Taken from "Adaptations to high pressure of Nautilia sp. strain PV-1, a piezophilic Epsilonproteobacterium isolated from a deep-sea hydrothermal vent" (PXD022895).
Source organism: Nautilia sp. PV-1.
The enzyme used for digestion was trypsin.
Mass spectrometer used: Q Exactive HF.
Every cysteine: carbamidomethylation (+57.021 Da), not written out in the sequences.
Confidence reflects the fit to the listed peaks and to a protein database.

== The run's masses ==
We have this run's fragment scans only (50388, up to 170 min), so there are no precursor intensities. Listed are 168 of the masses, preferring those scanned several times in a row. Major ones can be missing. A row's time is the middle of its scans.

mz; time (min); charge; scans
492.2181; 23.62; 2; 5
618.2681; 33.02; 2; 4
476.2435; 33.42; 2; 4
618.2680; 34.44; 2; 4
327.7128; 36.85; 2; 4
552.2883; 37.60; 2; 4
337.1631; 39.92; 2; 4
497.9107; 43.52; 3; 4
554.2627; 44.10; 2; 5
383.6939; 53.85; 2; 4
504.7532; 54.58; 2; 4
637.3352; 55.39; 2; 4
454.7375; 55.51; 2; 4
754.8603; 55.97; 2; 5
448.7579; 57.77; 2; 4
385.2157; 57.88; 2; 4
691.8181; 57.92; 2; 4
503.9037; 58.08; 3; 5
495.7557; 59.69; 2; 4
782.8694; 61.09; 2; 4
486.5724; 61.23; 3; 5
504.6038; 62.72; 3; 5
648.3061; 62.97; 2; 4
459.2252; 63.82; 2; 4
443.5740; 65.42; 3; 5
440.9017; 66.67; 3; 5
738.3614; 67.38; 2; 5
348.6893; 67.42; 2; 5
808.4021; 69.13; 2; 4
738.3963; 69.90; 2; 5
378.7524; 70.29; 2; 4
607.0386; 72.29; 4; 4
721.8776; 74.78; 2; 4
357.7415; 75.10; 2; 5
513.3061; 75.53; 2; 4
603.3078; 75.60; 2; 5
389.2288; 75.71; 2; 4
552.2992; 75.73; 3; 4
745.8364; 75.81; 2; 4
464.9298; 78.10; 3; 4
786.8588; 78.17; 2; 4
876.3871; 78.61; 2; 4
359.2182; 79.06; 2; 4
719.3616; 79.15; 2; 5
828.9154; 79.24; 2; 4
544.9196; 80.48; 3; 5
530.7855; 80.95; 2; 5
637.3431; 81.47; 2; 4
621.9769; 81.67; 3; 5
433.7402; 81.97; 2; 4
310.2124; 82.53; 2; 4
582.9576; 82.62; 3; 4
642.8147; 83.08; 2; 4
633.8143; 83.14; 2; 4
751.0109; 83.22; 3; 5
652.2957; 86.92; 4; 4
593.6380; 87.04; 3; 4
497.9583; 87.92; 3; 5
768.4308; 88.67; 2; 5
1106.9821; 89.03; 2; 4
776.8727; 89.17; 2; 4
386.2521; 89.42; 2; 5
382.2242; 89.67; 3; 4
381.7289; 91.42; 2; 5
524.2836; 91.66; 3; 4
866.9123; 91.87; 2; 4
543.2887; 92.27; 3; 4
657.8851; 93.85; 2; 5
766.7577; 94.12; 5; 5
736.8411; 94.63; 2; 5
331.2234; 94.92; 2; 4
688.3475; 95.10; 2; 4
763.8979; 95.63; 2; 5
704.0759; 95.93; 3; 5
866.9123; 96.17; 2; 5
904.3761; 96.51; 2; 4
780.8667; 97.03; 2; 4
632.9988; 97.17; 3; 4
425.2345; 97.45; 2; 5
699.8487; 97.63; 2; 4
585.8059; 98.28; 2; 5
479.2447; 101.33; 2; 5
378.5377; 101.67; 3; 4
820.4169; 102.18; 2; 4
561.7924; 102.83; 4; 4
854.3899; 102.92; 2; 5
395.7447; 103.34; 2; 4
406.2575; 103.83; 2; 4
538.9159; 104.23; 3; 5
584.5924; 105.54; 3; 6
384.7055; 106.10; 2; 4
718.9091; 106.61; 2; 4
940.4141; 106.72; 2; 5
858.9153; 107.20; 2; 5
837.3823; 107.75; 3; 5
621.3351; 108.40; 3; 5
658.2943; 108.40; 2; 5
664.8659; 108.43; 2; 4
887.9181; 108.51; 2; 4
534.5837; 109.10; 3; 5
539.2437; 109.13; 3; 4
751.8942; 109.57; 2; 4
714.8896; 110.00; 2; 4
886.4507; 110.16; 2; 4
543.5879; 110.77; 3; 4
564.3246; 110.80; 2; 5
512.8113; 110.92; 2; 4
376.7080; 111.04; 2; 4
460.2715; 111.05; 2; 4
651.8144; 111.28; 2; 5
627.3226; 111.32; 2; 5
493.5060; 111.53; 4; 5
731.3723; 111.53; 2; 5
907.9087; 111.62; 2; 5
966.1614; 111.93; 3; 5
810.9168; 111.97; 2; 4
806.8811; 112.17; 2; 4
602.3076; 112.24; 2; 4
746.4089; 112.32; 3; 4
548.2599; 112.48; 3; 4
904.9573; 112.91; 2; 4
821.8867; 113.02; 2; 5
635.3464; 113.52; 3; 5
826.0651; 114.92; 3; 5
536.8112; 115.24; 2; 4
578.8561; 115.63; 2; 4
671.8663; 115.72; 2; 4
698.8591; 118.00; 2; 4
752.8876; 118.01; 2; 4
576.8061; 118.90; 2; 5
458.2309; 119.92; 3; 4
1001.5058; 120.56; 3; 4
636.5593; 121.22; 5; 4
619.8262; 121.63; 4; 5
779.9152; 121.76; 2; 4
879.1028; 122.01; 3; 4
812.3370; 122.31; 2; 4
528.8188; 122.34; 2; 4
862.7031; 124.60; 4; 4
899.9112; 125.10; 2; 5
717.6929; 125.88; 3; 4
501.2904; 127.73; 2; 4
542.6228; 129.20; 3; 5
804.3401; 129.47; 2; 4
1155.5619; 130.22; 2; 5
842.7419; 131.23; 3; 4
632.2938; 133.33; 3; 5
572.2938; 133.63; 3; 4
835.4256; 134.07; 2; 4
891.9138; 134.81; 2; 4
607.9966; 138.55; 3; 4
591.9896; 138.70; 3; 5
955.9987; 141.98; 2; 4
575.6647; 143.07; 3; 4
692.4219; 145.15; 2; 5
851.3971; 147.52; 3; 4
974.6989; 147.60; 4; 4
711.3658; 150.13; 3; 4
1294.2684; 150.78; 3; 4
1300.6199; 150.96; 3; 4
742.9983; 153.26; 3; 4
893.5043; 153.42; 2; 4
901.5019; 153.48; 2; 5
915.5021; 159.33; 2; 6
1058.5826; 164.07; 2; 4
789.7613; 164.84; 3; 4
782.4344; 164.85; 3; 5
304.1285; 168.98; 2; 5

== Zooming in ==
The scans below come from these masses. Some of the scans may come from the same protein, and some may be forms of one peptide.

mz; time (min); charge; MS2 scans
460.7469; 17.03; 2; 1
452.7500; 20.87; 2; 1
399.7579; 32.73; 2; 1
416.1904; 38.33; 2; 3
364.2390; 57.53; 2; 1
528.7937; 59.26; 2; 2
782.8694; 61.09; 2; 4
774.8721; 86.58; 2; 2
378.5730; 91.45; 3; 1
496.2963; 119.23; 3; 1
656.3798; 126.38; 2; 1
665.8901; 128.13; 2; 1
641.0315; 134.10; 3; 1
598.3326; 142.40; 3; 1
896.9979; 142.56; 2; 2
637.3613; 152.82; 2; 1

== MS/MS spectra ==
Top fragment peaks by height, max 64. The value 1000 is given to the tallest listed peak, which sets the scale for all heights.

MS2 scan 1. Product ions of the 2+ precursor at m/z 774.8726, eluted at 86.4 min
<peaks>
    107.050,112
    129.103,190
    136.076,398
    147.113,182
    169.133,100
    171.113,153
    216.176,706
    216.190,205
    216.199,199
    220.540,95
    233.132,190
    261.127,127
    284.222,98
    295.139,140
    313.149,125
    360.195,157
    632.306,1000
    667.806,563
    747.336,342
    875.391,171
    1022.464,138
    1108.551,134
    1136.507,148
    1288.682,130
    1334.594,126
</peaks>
Identified fragments:
* 147.113 = y1
* 632.306 = y5
* 747.336 = y6
* 875.391 = y7
* 1022.464 = y8
* 1136.507 = y9
* 1334.594 = y11
* 667.806 = y11^2+
* 129.103 = y1-18
* 295.139 = int. PTN-18
* 313.149 = int. PTN
Interpretation: LTPTNFQDPMQEK (confidence 99%)

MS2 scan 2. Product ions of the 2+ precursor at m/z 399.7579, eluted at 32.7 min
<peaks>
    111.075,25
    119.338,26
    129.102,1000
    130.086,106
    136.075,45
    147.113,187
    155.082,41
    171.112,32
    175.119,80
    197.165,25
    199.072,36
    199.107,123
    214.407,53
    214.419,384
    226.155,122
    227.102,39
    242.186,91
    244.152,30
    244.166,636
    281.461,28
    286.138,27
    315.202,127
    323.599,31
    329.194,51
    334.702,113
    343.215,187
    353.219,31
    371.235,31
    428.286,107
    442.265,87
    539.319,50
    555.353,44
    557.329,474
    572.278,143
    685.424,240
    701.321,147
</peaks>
Identified fragments:
* 147.113 = y1
* 244.166 = y2
* 315.202 = y3
* 428.286 = y4
* 557.329 = y5
* 685.424 = y6
* 343.215 = y6^2+
* 242.186 = b2
* 555.353 = b5
* 129.102 = y1-18
* 130.086 = y1-17
* 226.155 = y2-18
* 539.319 = y5-18
* 334.702 = y6-17^2+
* 353.219 = b3-18
* 442.265 = int. KELA
Interpretation: LKELAPK (confidence 99%)

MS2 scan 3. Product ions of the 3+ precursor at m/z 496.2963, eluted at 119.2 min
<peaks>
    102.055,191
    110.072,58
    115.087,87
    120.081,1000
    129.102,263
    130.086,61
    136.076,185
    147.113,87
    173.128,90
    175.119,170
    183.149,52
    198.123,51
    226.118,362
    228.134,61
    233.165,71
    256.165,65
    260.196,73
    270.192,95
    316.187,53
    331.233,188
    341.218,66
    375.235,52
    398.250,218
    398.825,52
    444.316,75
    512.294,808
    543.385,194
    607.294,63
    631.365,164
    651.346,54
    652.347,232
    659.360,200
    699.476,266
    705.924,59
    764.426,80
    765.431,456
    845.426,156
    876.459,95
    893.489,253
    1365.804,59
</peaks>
Identified fragments:
* 147.113 = y1
* 260.196 = y2
* 331.233 = y3
* 444.316 = y4
* 543.385 = y5
* 699.476 = y7
* 270.192 = b2
* 398.250 = b3
* 512.294 = b4
* 659.360 = b5
* 845.426 = b7
* 129.102 = y1-18
* 130.086 = y1-17
* 631.365 = a5
* 256.165 = int. GVV
* 102.055 = Imm-E
* 120.081 = Imm-F
Interpretation: RIQNFEGVVIAIK (confidence 99%)

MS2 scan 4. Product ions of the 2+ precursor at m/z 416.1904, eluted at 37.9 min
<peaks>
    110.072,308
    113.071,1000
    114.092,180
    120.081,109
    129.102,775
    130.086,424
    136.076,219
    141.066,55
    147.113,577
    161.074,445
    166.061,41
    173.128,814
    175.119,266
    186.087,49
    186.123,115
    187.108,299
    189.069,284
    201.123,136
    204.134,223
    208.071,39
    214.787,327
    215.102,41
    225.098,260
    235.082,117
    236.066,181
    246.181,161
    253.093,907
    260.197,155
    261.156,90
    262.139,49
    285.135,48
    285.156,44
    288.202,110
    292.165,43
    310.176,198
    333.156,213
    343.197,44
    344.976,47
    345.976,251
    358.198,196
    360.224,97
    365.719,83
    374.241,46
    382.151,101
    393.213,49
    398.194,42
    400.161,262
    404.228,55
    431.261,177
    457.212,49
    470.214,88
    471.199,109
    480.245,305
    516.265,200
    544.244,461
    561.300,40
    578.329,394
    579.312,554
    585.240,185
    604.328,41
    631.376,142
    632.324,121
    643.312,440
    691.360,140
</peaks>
Identified fragments:
* 147.113 = y1
* 310.176 = y2
* 457.212 = y3
* 544.244 = y4
* 643.312 = y5
* 189.069 = b2
* 129.102 = y1-18
* 130.086 = y1-17
* 292.165 = y2-18
* 393.213 = y3-64
* 480.245 = y4-64
* 579.312 = y5-64
* 161.074 = a2
* 136.076 = Imm-Y
Interpretation: GMVSM(+15.99)YK (confidence 99%)

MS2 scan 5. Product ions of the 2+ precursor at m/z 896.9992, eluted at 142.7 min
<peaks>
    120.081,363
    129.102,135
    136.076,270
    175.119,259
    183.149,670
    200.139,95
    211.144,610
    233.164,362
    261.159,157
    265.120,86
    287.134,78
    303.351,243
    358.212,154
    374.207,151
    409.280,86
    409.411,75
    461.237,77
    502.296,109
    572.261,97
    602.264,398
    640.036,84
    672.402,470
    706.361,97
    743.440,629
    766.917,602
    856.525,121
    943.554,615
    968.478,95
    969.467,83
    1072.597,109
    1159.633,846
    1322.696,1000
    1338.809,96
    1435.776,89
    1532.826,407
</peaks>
Identified fragments:
* 175.119 = y1
* 502.296 = y4
* 672.402 = y6
* 743.440 = y7
* 856.525 = y8
* 943.554 = y9
* 1072.597 = y10
* 1159.633 = y11
* 1322.696 = y12
* 1435.776 = y13
* 1532.826 = y14
* 766.917 = y14^2+
* 261.159 = b2
* 358.212 = b3
* 233.164 = a2
* 183.149 = int. PL-28
* 211.144 = int. PL
* 374.207 = int. PLY
* 461.237 = int. PLYS
* 120.081 = Imm-F
* 136.076 = Imm-Y
Interpretation: IFPLYSESIAGIEVVR (confidence 99%)

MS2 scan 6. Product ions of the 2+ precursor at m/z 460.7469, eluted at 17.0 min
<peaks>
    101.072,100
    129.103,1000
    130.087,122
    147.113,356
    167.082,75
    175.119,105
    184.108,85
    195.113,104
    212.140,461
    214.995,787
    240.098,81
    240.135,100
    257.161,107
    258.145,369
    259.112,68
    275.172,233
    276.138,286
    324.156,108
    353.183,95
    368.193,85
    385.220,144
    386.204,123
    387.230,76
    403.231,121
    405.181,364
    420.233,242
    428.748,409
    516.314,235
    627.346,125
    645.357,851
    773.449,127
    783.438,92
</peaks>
Identified fragments:
* 147.113 = y1
* 275.172 = y2
* 403.231 = y3
* 516.314 = y4
* 645.357 = y5
* 773.449 = y6
* 387.230 = y6^2+
* 276.138 = b2
* 405.181 = b3
* 129.103 = y1-18
* 130.087 = y1-17
* 257.161 = y2-18
* 258.145 = y2-17
* 385.220 = y3-18
* 386.204 = y3-17
* 627.346 = y5-18
* 212.140 = b2-64
* 259.112 = b2-17
* 428.748 = prec-64^2+
* 101.072 = Imm-Q
Interpretation: M(+15.99)KEIQQK (confidence 99%)

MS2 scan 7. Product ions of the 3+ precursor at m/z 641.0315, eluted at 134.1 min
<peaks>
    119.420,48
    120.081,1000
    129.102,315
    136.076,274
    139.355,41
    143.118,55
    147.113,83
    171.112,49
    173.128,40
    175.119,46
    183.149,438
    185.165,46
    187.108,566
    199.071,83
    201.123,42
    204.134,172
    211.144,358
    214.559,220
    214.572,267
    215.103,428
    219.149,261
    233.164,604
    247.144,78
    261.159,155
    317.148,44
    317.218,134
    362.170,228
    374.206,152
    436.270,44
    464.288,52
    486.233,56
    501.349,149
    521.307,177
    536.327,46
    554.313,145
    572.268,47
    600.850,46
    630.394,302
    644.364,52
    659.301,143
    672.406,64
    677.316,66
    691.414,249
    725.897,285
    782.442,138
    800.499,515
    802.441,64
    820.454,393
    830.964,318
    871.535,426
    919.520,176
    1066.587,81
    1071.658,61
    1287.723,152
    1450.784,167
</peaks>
Against scan 5, this peptide measures about 128.09 Da heavier. Recurring here: that scan's b2. Moved by the same mass: scan 5's y4 to 630.394 (y5 here), y6 to 800.499 (y7 here), y7 to 871.535 (y8 here), y9 to 1071.658 (y10 here), y11 to 1287.723 (y12 here).
Identified fragments:
* 147.113 = y1
* 501.349 = y4
* 630.394 = y5
* 800.499 = y7
* 871.535 = y8
* 436.270 = y8^2+
* 1071.658 = y10
* 536.327 = y10^2+
* 600.850 = y11^2+
* 1287.723 = y12
* 644.364 = y12^2+
* 1450.784 = y13
* 725.897 = y13^2+
* 782.442 = y14^2+
* 830.964 = y15^2+
* 554.313 = y15^3+
* 261.159 = b2
* 129.102 = y1-18
* 233.164 = a2
* 143.118 = int. GI-28
* 171.112 = int. GI
* 173.128 = int. SI-28
* 183.149 = int. PL-28
* 201.123 = int. SI
* 211.144 = int. PL
* 374.206 = int. PLY
* 677.316 = int. PLYSES
* 120.081 = Imm-F
* 136.076 = Imm-Y
Interpretation: IFPLYSESIAGIEVVRK (confidence 99%)

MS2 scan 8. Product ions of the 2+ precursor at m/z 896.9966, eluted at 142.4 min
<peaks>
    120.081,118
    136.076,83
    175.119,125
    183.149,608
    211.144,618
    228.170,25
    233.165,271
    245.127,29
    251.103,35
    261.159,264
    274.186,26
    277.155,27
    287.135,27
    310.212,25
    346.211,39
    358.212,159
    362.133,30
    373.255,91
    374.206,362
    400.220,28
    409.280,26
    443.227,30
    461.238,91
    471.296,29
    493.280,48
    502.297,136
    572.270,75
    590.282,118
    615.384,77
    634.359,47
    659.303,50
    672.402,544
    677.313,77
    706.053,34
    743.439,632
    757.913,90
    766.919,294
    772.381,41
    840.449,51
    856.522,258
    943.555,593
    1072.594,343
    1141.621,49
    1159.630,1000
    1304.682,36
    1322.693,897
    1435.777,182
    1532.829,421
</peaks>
The same precursor as scan 5 and at about the same time. The peaks in common include that scan's y8, y9, y10, y11, y12, y13, y14 and y14^2+.
Identified fragments:
* 175.119 = y1
* 274.186 = y2
* 373.255 = y3
* 502.297 = y4
* 615.384 = y5
* 672.402 = y6
* 743.439 = y7
* 856.522 = y8
* 943.555 = y9
* 1072.594 = y10
* 1159.630 = y11
* 1322.693 = y12
* 1435.777 = y13
* 1532.829 = y14
* 766.919 = y14^2+
* 840.449 = y15^2+
* 261.159 = b2
* 358.212 = b3
* 471.296 = b4
* 634.359 = b5
* 1141.621 = y11-18
* 1304.682 = y12-18
* 757.913 = y14-18^2+
* 233.165 = a2
* 183.149 = int. PL-28
* 211.144 = int. PL
* 245.127 = int. FP
* 251.103 = int. YS
* 277.155 = int. LY
* 374.206 = int. PLY
* 461.238 = int. PLYS
* 590.282 = int. PLYSE
* 677.313 = int. PLYSES
* 120.081 = Imm-F
* 136.076 = Imm-Y
Interpretation: IFPLYSESIAGIEVVR (confidence 99%)

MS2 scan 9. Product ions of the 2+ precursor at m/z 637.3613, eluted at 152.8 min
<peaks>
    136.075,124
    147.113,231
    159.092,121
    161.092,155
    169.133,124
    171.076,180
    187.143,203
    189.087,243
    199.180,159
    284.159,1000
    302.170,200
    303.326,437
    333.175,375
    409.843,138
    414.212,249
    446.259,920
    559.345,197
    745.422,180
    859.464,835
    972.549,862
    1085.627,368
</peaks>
Identified fragments:
* 147.113 = y1
* 333.175 = y3
* 446.259 = y4
* 559.345 = y5
* 745.422 = y6
* 859.464 = y7
* 972.549 = y8
* 1085.627 = y9
* 189.087 = b2
* 302.170 = b3
* 171.076 = b2-18
* 284.159 = b3-18
* 161.092 = a2
* 414.212 = int. LNW
* 159.092 = Imm-W
Interpretation: STLLNWLLGEK (confidence 99%)

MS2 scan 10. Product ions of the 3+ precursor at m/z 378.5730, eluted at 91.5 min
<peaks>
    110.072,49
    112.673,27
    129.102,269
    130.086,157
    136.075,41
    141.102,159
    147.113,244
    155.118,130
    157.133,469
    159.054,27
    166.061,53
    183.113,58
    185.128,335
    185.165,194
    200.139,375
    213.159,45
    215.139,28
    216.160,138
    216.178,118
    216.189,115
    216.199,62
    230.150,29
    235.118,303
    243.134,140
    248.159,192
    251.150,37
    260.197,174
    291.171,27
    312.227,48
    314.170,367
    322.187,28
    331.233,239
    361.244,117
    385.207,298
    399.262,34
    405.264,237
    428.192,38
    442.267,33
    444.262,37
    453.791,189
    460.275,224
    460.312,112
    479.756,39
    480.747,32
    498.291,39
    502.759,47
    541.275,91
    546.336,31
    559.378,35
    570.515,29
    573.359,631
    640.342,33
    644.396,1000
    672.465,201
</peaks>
Identified fragments:
* 147.113 = y1
* 248.159 = y2
* 361.244 = y3
* 460.312 = y4
* 559.378 = y5
* 672.465 = y6
* 405.264 = y7^2+
* 453.791 = y8^2+
* 129.102 = y1-18
* 130.086 = y1-17
* 230.150 = y2-18
* 200.139 = a2
* 312.227 = int. IVV
* 546.336 = int. PHIVV
* 110.072 = Imm-H
Interpretation: NIPHIVVLTK (confidence 99%)

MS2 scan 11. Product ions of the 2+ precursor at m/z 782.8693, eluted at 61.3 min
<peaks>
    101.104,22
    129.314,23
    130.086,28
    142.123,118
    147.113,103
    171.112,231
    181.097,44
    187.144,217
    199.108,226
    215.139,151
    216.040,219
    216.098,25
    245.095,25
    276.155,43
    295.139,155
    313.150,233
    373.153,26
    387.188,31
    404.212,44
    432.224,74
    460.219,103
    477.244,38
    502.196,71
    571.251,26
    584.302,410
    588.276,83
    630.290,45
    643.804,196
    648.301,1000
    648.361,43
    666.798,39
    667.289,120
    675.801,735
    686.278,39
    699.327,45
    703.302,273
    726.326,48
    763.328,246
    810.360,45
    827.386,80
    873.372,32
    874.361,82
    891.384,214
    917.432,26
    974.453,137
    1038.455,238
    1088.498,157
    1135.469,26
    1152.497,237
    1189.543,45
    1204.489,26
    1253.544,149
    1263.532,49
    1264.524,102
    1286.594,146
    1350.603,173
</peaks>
Compared with scan 1, this peptide measures about 15.99 Da heavier. Shared peaks include that scan's y1. Shifted by that mass: scan 1's y5 to 648.301, y6 to 763.328, y7 to 891.384, y8 to 1038.455, y9 to 1152.497.
Identified fragments:
* 147.113 = y1
* 276.155 = y2
* 404.212 = y3
* 648.301 = y5
* 763.328 = y6
* 891.384 = y7
* 1038.455 = y8
* 1152.497 = y9
* 1253.544 = y10
* 1350.603 = y11
* 675.801 = y11^2+
* 726.326 = y12^2+
* 215.139 = b2
* 917.432 = b8
* 130.086 = y1-17
* 387.188 = y3-17
* 584.302 = y5-64
* 630.290 = y5-18
* 699.327 = y6-64
* 827.386 = y7-64
* 873.372 = y7-18
* 874.361 = y7-17
* 974.453 = y8-64
* 1088.498 = y9-64
* 1135.469 = y9-17
* 1189.543 = y10-64
* 1286.594 = y11-64
* 643.804 = y11-64^2+
* 666.798 = y11-18^2+
* 667.289 = y11-17^2+
* 187.144 = a2
* 171.112 = int. TP-28
* 181.097 = int. TP-18
* 199.108 = int. TP
* 216.098 = int. TN
* 245.095 = int. PM(+15.99)
* 295.139 = int. PTN-18
* 313.150 = int. PTN
* 373.153 = int. PM(+15.99)Q
* 460.219 = int. PTNF
* 502.196 = int. PM(+15.99)QE
* 588.276 = int. PTNFQ
* 703.302 = int. PTNFQD
Interpretation: LTPTNFQDPM(+15.99)QEK (confidence 99%)

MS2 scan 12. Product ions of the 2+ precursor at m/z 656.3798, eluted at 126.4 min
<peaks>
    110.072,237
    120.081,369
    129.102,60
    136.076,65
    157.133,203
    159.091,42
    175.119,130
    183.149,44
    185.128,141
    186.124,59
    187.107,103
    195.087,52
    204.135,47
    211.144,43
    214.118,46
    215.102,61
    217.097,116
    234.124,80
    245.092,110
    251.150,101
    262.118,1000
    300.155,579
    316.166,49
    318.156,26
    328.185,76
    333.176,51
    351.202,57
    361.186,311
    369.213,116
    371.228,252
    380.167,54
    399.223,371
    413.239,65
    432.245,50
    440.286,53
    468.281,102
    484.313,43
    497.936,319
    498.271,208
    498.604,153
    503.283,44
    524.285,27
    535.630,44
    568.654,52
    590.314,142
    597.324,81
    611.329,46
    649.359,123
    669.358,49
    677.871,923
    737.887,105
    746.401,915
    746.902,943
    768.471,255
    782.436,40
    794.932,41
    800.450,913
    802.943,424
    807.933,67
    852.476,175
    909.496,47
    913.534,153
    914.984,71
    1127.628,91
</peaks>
Identified fragments:
* 204.135 = y2
* 333.176 = y3
* 432.245 = y4
* 503.283 = y5
* 590.314 = y6
* 800.450 = y8
* 913.534 = y9
* 1127.628 = y11
* 185.128 = b2
* 300.155 = b3
* 399.223 = b4
* 129.102 = y1-18
* 186.124 = y2-18
* 187.107 = y2-17
* 782.436 = y8-18
* 157.133 = a2
* 371.228 = a4
* 328.185 = int. LDV
* 369.213 = int. PISA
* 468.281 = int. PISAV
* 597.324 = int. PISAVE
Interpretation: ALDVIPISAVEGK (confidence 99%)

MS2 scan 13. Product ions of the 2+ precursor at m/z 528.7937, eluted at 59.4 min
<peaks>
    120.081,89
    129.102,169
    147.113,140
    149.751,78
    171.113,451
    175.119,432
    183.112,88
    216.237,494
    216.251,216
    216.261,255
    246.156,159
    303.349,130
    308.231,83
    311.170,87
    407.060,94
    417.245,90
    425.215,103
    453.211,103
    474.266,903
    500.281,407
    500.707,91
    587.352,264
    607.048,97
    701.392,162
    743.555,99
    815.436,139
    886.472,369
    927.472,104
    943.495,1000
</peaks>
Identified fragments:
* 175.119 = y1
* 417.245 = y3
* 474.266 = y4
* 587.352 = y5
* 701.392 = y6
* 815.436 = y7
* 886.472 = y8
* 943.495 = y9
* 171.113 = b2
* 453.211 = b5-17
Interpretation: IGANNIGIER (confidence 99%)

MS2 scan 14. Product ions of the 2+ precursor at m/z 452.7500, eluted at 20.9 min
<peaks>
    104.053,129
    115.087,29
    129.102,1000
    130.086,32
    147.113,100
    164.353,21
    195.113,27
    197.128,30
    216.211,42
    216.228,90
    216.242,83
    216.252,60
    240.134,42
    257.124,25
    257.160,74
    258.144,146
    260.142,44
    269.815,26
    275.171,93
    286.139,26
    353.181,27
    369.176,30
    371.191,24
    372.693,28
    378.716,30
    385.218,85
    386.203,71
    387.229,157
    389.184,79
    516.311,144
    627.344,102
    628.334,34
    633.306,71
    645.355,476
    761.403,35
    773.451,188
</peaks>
Against scan 6, the neutral mass is about 15.99 Da lighter. Recurring here: scan 6's y1, y2, y4, y5, y6 and y6^2+. Shifted by that mass: scan 6's b2 to 260.142, b3 to 389.184.
Identified fragments:
* 147.113 = y1
* 275.171 = y2
* 516.311 = y4
* 645.355 = y5
* 773.451 = y6
* 387.229 = y6^2+
* 260.142 = b2
* 389.184 = b3
* 129.102 = y1-18
* 130.086 = y1-17
* 257.160 = y2-18
* 258.144 = y2-17
* 385.218 = y3-18
* 386.203 = y3-17
* 627.344 = y5-18
* 628.334 = y5-17
* 378.716 = y6-17^2+
* 257.124 = int. QQ
* 353.181 = int. EIQ-18
* 371.191 = int. EIQ
* 104.053 = Imm-M
Interpretation: MKEIQQK (confidence 99%)

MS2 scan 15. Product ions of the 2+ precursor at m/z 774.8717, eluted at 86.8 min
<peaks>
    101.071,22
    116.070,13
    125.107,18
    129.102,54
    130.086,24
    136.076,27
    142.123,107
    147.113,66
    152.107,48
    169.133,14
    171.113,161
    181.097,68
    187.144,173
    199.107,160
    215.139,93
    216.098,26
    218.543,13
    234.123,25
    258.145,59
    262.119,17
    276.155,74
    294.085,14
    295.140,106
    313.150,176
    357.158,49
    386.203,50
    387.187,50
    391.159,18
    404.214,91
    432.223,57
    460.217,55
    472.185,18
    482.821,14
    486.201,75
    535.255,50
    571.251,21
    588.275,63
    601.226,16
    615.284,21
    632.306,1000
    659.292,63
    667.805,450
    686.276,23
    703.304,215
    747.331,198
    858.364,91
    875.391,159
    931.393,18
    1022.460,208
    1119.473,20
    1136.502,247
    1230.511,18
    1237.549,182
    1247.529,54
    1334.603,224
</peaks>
Same precursor as scan 1 and at about the same time. Recurring here: that scan's y1, y5, y6, y7, y8, y9, y11 and y11^2+.
Identified fragments:
* 147.113 = y1
* 276.155 = y2
* 404.214 = y3
* 535.255 = y4
* 632.306 = y5
* 747.331 = y6
* 875.391 = y7
* 1022.460 = y8
* 1136.502 = y9
* 1237.549 = y10
* 1334.603 = y11
* 667.805 = y11^2+
* 215.139 = b2
* 129.102 = y1-18
* 130.086 = y1-17
* 258.145 = y2-18
* 386.203 = y3-18
* 387.187 = y3-17
* 615.284 = y5-17
* 858.364 = y7-17
* 1119.473 = y9-17
* 659.292 = y11-17^2+
* 187.144 = a2
* 171.113 = int. TP-28
* 181.097 = int. TP-18
* 199.107 = int. TP
* 216.098 = int. TN
* 234.123 = int. NF-28
* 262.119 = int. NF
* 295.140 = int. PTN-18
* 313.150 = int. PTN
* 357.158 = int. PMQ
* 391.159 = int. FQD
* 460.217 = int. PTNF
* 472.185 = int. QDPM
* 486.201 = int. PMQE
* 588.275 = int. PTNFQ
* 703.304 = int. PTNFQD
* 101.071 = Imm-Q
Interpretation: LTPTNFQDPMQEK (confidence 99%)

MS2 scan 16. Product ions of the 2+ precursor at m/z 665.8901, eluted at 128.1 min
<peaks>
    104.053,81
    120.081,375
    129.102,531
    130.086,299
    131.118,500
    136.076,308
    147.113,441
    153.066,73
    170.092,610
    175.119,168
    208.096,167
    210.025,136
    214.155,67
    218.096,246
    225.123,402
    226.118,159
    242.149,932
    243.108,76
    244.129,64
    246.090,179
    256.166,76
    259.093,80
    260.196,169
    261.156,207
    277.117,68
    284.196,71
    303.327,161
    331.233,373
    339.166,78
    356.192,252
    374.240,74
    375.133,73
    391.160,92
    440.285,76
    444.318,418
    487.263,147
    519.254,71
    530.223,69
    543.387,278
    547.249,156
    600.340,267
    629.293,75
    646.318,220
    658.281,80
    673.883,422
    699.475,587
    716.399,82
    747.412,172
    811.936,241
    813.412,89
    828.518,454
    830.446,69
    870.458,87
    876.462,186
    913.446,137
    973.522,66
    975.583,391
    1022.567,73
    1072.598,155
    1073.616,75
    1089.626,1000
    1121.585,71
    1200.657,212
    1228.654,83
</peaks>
Against scan 3, the neutral mass is about 156.10 Da lighter. Shared peaks include scan 3's y1, y2, y3, y4, y5 and y7. Shifted by that mass: that scan's b3 to 242.149 (b2 here), b4 to 356.192 (b3 here).
Identified fragments:
* 147.113 = y1
* 260.196 = y2
* 331.233 = y3
* 444.318 = y4
* 543.387 = y5
* 699.475 = y7
* 828.518 = y8
* 975.583 = y9
* 1089.626 = y10
* 242.149 = b2
* 356.192 = b3
* 129.102 = y1-18
* 130.086 = y1-17
* 1072.598 = y10-17
* 1200.657 = y11-17
* 600.340 = y11-18^2+
* 225.123 = b2-17
* 339.166 = b3-17
* 214.155 = a2
* 243.108 = int. QN
* 256.166 = int. GVV
* 277.117 = int. FE
* 284.196 = int. VIA
* 391.160 = int. NFE
* 120.081 = Imm-F
Interpretation: IQNFEGVVIAIK (confidence 99%)

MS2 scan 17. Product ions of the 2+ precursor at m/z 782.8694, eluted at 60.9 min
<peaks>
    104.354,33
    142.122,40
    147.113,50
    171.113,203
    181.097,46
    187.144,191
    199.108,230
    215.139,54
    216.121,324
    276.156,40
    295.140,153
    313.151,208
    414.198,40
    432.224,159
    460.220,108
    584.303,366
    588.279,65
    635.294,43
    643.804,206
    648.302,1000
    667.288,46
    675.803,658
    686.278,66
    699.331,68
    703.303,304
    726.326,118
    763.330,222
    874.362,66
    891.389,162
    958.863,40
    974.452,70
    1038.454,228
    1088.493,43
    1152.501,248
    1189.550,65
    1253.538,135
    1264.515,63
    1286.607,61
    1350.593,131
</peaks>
The same precursor as scan 11 and at about the same time. The peaks in common include that scan's y6, y7, y8, y9, y10, y11, y11^2+ and y12^2+.
Identified fragments:
* 147.113 = y1
* 276.156 = y2
* 648.302 = y5
* 763.330 = y6
* 891.389 = y7
* 1038.454 = y8
* 1152.501 = y9
* 1253.538 = y10
* 1350.593 = y11
* 675.803 = y11^2+
* 726.326 = y12^2+
* 215.139 = b2
* 584.303 = y5-64
* 699.331 = y6-64
* 874.362 = y7-17
* 974.452 = y8-64
* 1088.493 = y9-64
* 1189.550 = y10-64
* 1286.607 = y11-64
* 643.804 = y11-64^2+
* 667.288 = y11-17^2+
* 187.144 = a2
* 171.113 = int. TP-28
* 181.097 = int. TP-18
* 199.108 = int. TP
* 295.140 = int. PTN-18
* 313.151 = int. PTN
* 414.198 = int. TPTN
* 460.220 = int. PTNF
* 588.279 = int. PTNFQ
* 703.303 = int. PTNFQD
Interpretation: LTPTNFQDPM(+15.99)QEK (confidence 99%)

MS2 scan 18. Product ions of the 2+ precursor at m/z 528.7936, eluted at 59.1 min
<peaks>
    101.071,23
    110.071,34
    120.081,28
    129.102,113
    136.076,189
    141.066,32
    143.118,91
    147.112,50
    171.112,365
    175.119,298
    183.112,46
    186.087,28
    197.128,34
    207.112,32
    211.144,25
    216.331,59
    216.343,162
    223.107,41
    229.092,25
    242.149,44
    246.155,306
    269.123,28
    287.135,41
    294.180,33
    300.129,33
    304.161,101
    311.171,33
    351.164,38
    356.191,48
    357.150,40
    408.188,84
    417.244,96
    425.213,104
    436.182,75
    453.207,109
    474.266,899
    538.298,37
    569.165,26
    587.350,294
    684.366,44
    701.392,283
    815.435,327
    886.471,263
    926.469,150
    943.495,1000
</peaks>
The same precursor as scan 13 and at about the same time. Shared peaks include that scan's y1, y3, y4, y5, y6, y7, y8 and y9.
Identified fragments:
* 175.119 = y1
* 304.161 = y2
* 417.244 = y3
* 474.266 = y4
* 587.350 = y5
* 294.180 = y5^2+
* 701.392 = y6
* 815.435 = y7
* 886.471 = y8
* 943.495 = y9
* 171.112 = b2
* 242.149 = b3
* 356.191 = b4
* 287.135 = y2-17
* 684.366 = y6-17
* 926.469 = y9-17
* 453.207 = b5-17
* 143.118 = a2
* 186.087 = int. AN
* 229.092 = int. NN
* 300.129 = int. ANN
* 357.150 = int. GANN
Interpretation: IGANNIGIER (confidence 99%)

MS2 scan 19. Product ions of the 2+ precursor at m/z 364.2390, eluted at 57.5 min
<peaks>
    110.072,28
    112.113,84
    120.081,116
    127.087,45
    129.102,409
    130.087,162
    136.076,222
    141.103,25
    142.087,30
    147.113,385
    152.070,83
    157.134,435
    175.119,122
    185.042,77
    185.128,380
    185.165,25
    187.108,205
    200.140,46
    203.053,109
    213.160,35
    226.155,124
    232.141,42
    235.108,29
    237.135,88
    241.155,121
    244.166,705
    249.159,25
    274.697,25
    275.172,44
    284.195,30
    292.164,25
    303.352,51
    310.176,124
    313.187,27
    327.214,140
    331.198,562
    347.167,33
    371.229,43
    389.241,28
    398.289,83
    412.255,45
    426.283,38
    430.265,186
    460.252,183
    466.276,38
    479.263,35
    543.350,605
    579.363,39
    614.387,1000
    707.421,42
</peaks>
Identified fragments:
* 147.113 = y1
* 244.166 = y2
* 331.198 = y3
* 430.265 = y4
* 543.350 = y5
* 614.387 = y6
* 185.128 = b2
* 129.102 = y1-18
* 130.087 = y1-17
* 226.155 = y2-18
* 313.187 = y3-18
* 412.255 = y4-18
* 157.134 = a2
* 185.165 = int. LV-28
* 187.108 = int. VS
* 213.160 = int. LV
* 284.195 = int. ALV
* 371.229 = int. ALVS
Interpretation: IALVSPK (confidence 99%)

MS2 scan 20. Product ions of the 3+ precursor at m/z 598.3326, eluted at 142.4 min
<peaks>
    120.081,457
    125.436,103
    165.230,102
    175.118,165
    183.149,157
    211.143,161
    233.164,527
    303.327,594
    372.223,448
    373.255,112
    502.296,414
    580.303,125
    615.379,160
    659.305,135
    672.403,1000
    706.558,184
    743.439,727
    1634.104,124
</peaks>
The same neutral mass as scan 8, at another charge and at about the same time. Recurring here: that scan's y1, y3, y4, y5, y6 and y7.
Identified fragments:
* 175.118 = y1
* 373.255 = y3
* 502.296 = y4
* 615.379 = y5
* 672.403 = y6
* 743.439 = y7
* 372.223 = y7^2+
* 233.164 = a2
* 183.149 = int. PL-28
* 211.143 = int. PL
* 120.081 = Imm-F
Interpretation: IFPLYSESIAGIEVVR (confidence 90%)

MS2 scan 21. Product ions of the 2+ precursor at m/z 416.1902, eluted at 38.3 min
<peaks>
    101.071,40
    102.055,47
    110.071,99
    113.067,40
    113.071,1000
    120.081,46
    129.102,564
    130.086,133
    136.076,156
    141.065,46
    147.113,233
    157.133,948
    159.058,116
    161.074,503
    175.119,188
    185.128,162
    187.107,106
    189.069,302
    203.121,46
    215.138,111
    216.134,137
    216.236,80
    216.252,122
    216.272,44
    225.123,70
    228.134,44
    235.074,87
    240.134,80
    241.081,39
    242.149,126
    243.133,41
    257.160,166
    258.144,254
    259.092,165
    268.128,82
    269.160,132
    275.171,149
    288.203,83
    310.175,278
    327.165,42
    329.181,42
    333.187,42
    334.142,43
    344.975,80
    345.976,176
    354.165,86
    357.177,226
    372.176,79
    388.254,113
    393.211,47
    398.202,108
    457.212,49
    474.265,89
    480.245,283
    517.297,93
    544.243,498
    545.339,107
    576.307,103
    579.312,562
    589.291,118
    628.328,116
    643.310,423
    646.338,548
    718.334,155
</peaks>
Same precursor as scan 4 and at about the same time. Shared peaks include scan 4's b2, y1, y2, y3, y4 and y5.
Identified fragments:
* 147.113 = y1
* 310.175 = y2
* 457.212 = y3
* 544.243 = y4
* 643.310 = y5
* 189.069 = b2
* 129.102 = y1-18
* 130.086 = y1-17
* 393.211 = y3-64
* 480.245 = y4-64
* 579.312 = y5-64
* 161.074 = a2
* 334.142 = int. VSM(+15.99)
* 136.076 = Imm-Y
Interpretation: GMVSM(+15.99)YK (confidence 99%)

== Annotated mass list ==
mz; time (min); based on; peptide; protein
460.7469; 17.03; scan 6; M(+15.99)KEIQQK; yidC
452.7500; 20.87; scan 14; MKEIQQK; yidC
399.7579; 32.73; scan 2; LKELAPK; yidC
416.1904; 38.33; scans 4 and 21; GMVSM(+15.99)YK; yidC
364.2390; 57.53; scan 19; IALVSPK; era
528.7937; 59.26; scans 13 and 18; IGANNIGIER; rplS
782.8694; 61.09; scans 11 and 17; LTPTNFQDPM(+15.99)QEK; yidC
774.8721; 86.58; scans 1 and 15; LTPTNFQDPMQEK; yidC
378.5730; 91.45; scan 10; NIPHIVVLTK; era
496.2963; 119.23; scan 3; RIQNFEGVVIAIK; rplS
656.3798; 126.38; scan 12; ALDVIPISAVEGK; era
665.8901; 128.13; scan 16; IQNFEGVVIAIK; rplS
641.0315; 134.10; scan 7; IFPLYSESIAGIEVVRK; rplS
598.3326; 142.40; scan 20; IFPLYSESIAGIEVVR; rplS
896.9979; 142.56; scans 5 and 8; IFPLYSESIAGIEVVR; rplS
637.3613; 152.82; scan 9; STLLNWLLGEK; era

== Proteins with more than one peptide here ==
- Scans 1, 2, 4, 6, 11, 14, 15, 17 and 21: 4 peptides of Membrane protein insertase YidC (yidC, B9L9D7, Nautilia profundicola). These scans cover residues 349-369 and 453-465 of its 513 residues.
- Scans 3, 5, 7, 8, 13, 16, 18 and 20: 5 peptides of Large ribosomal subunit protein bL19 (rplS, B9L6B0, Nautilia profundicola). These scans cover residues 41-53 and 66-92 of its 118 residues.
- Scans 9, 10, 12 and 19: 4 peptides of GTPase Era (era, B9L5M2, Nautilia profundicola). These scans cover residues 18-35, 110-119 and 141-153 of its 293 residues.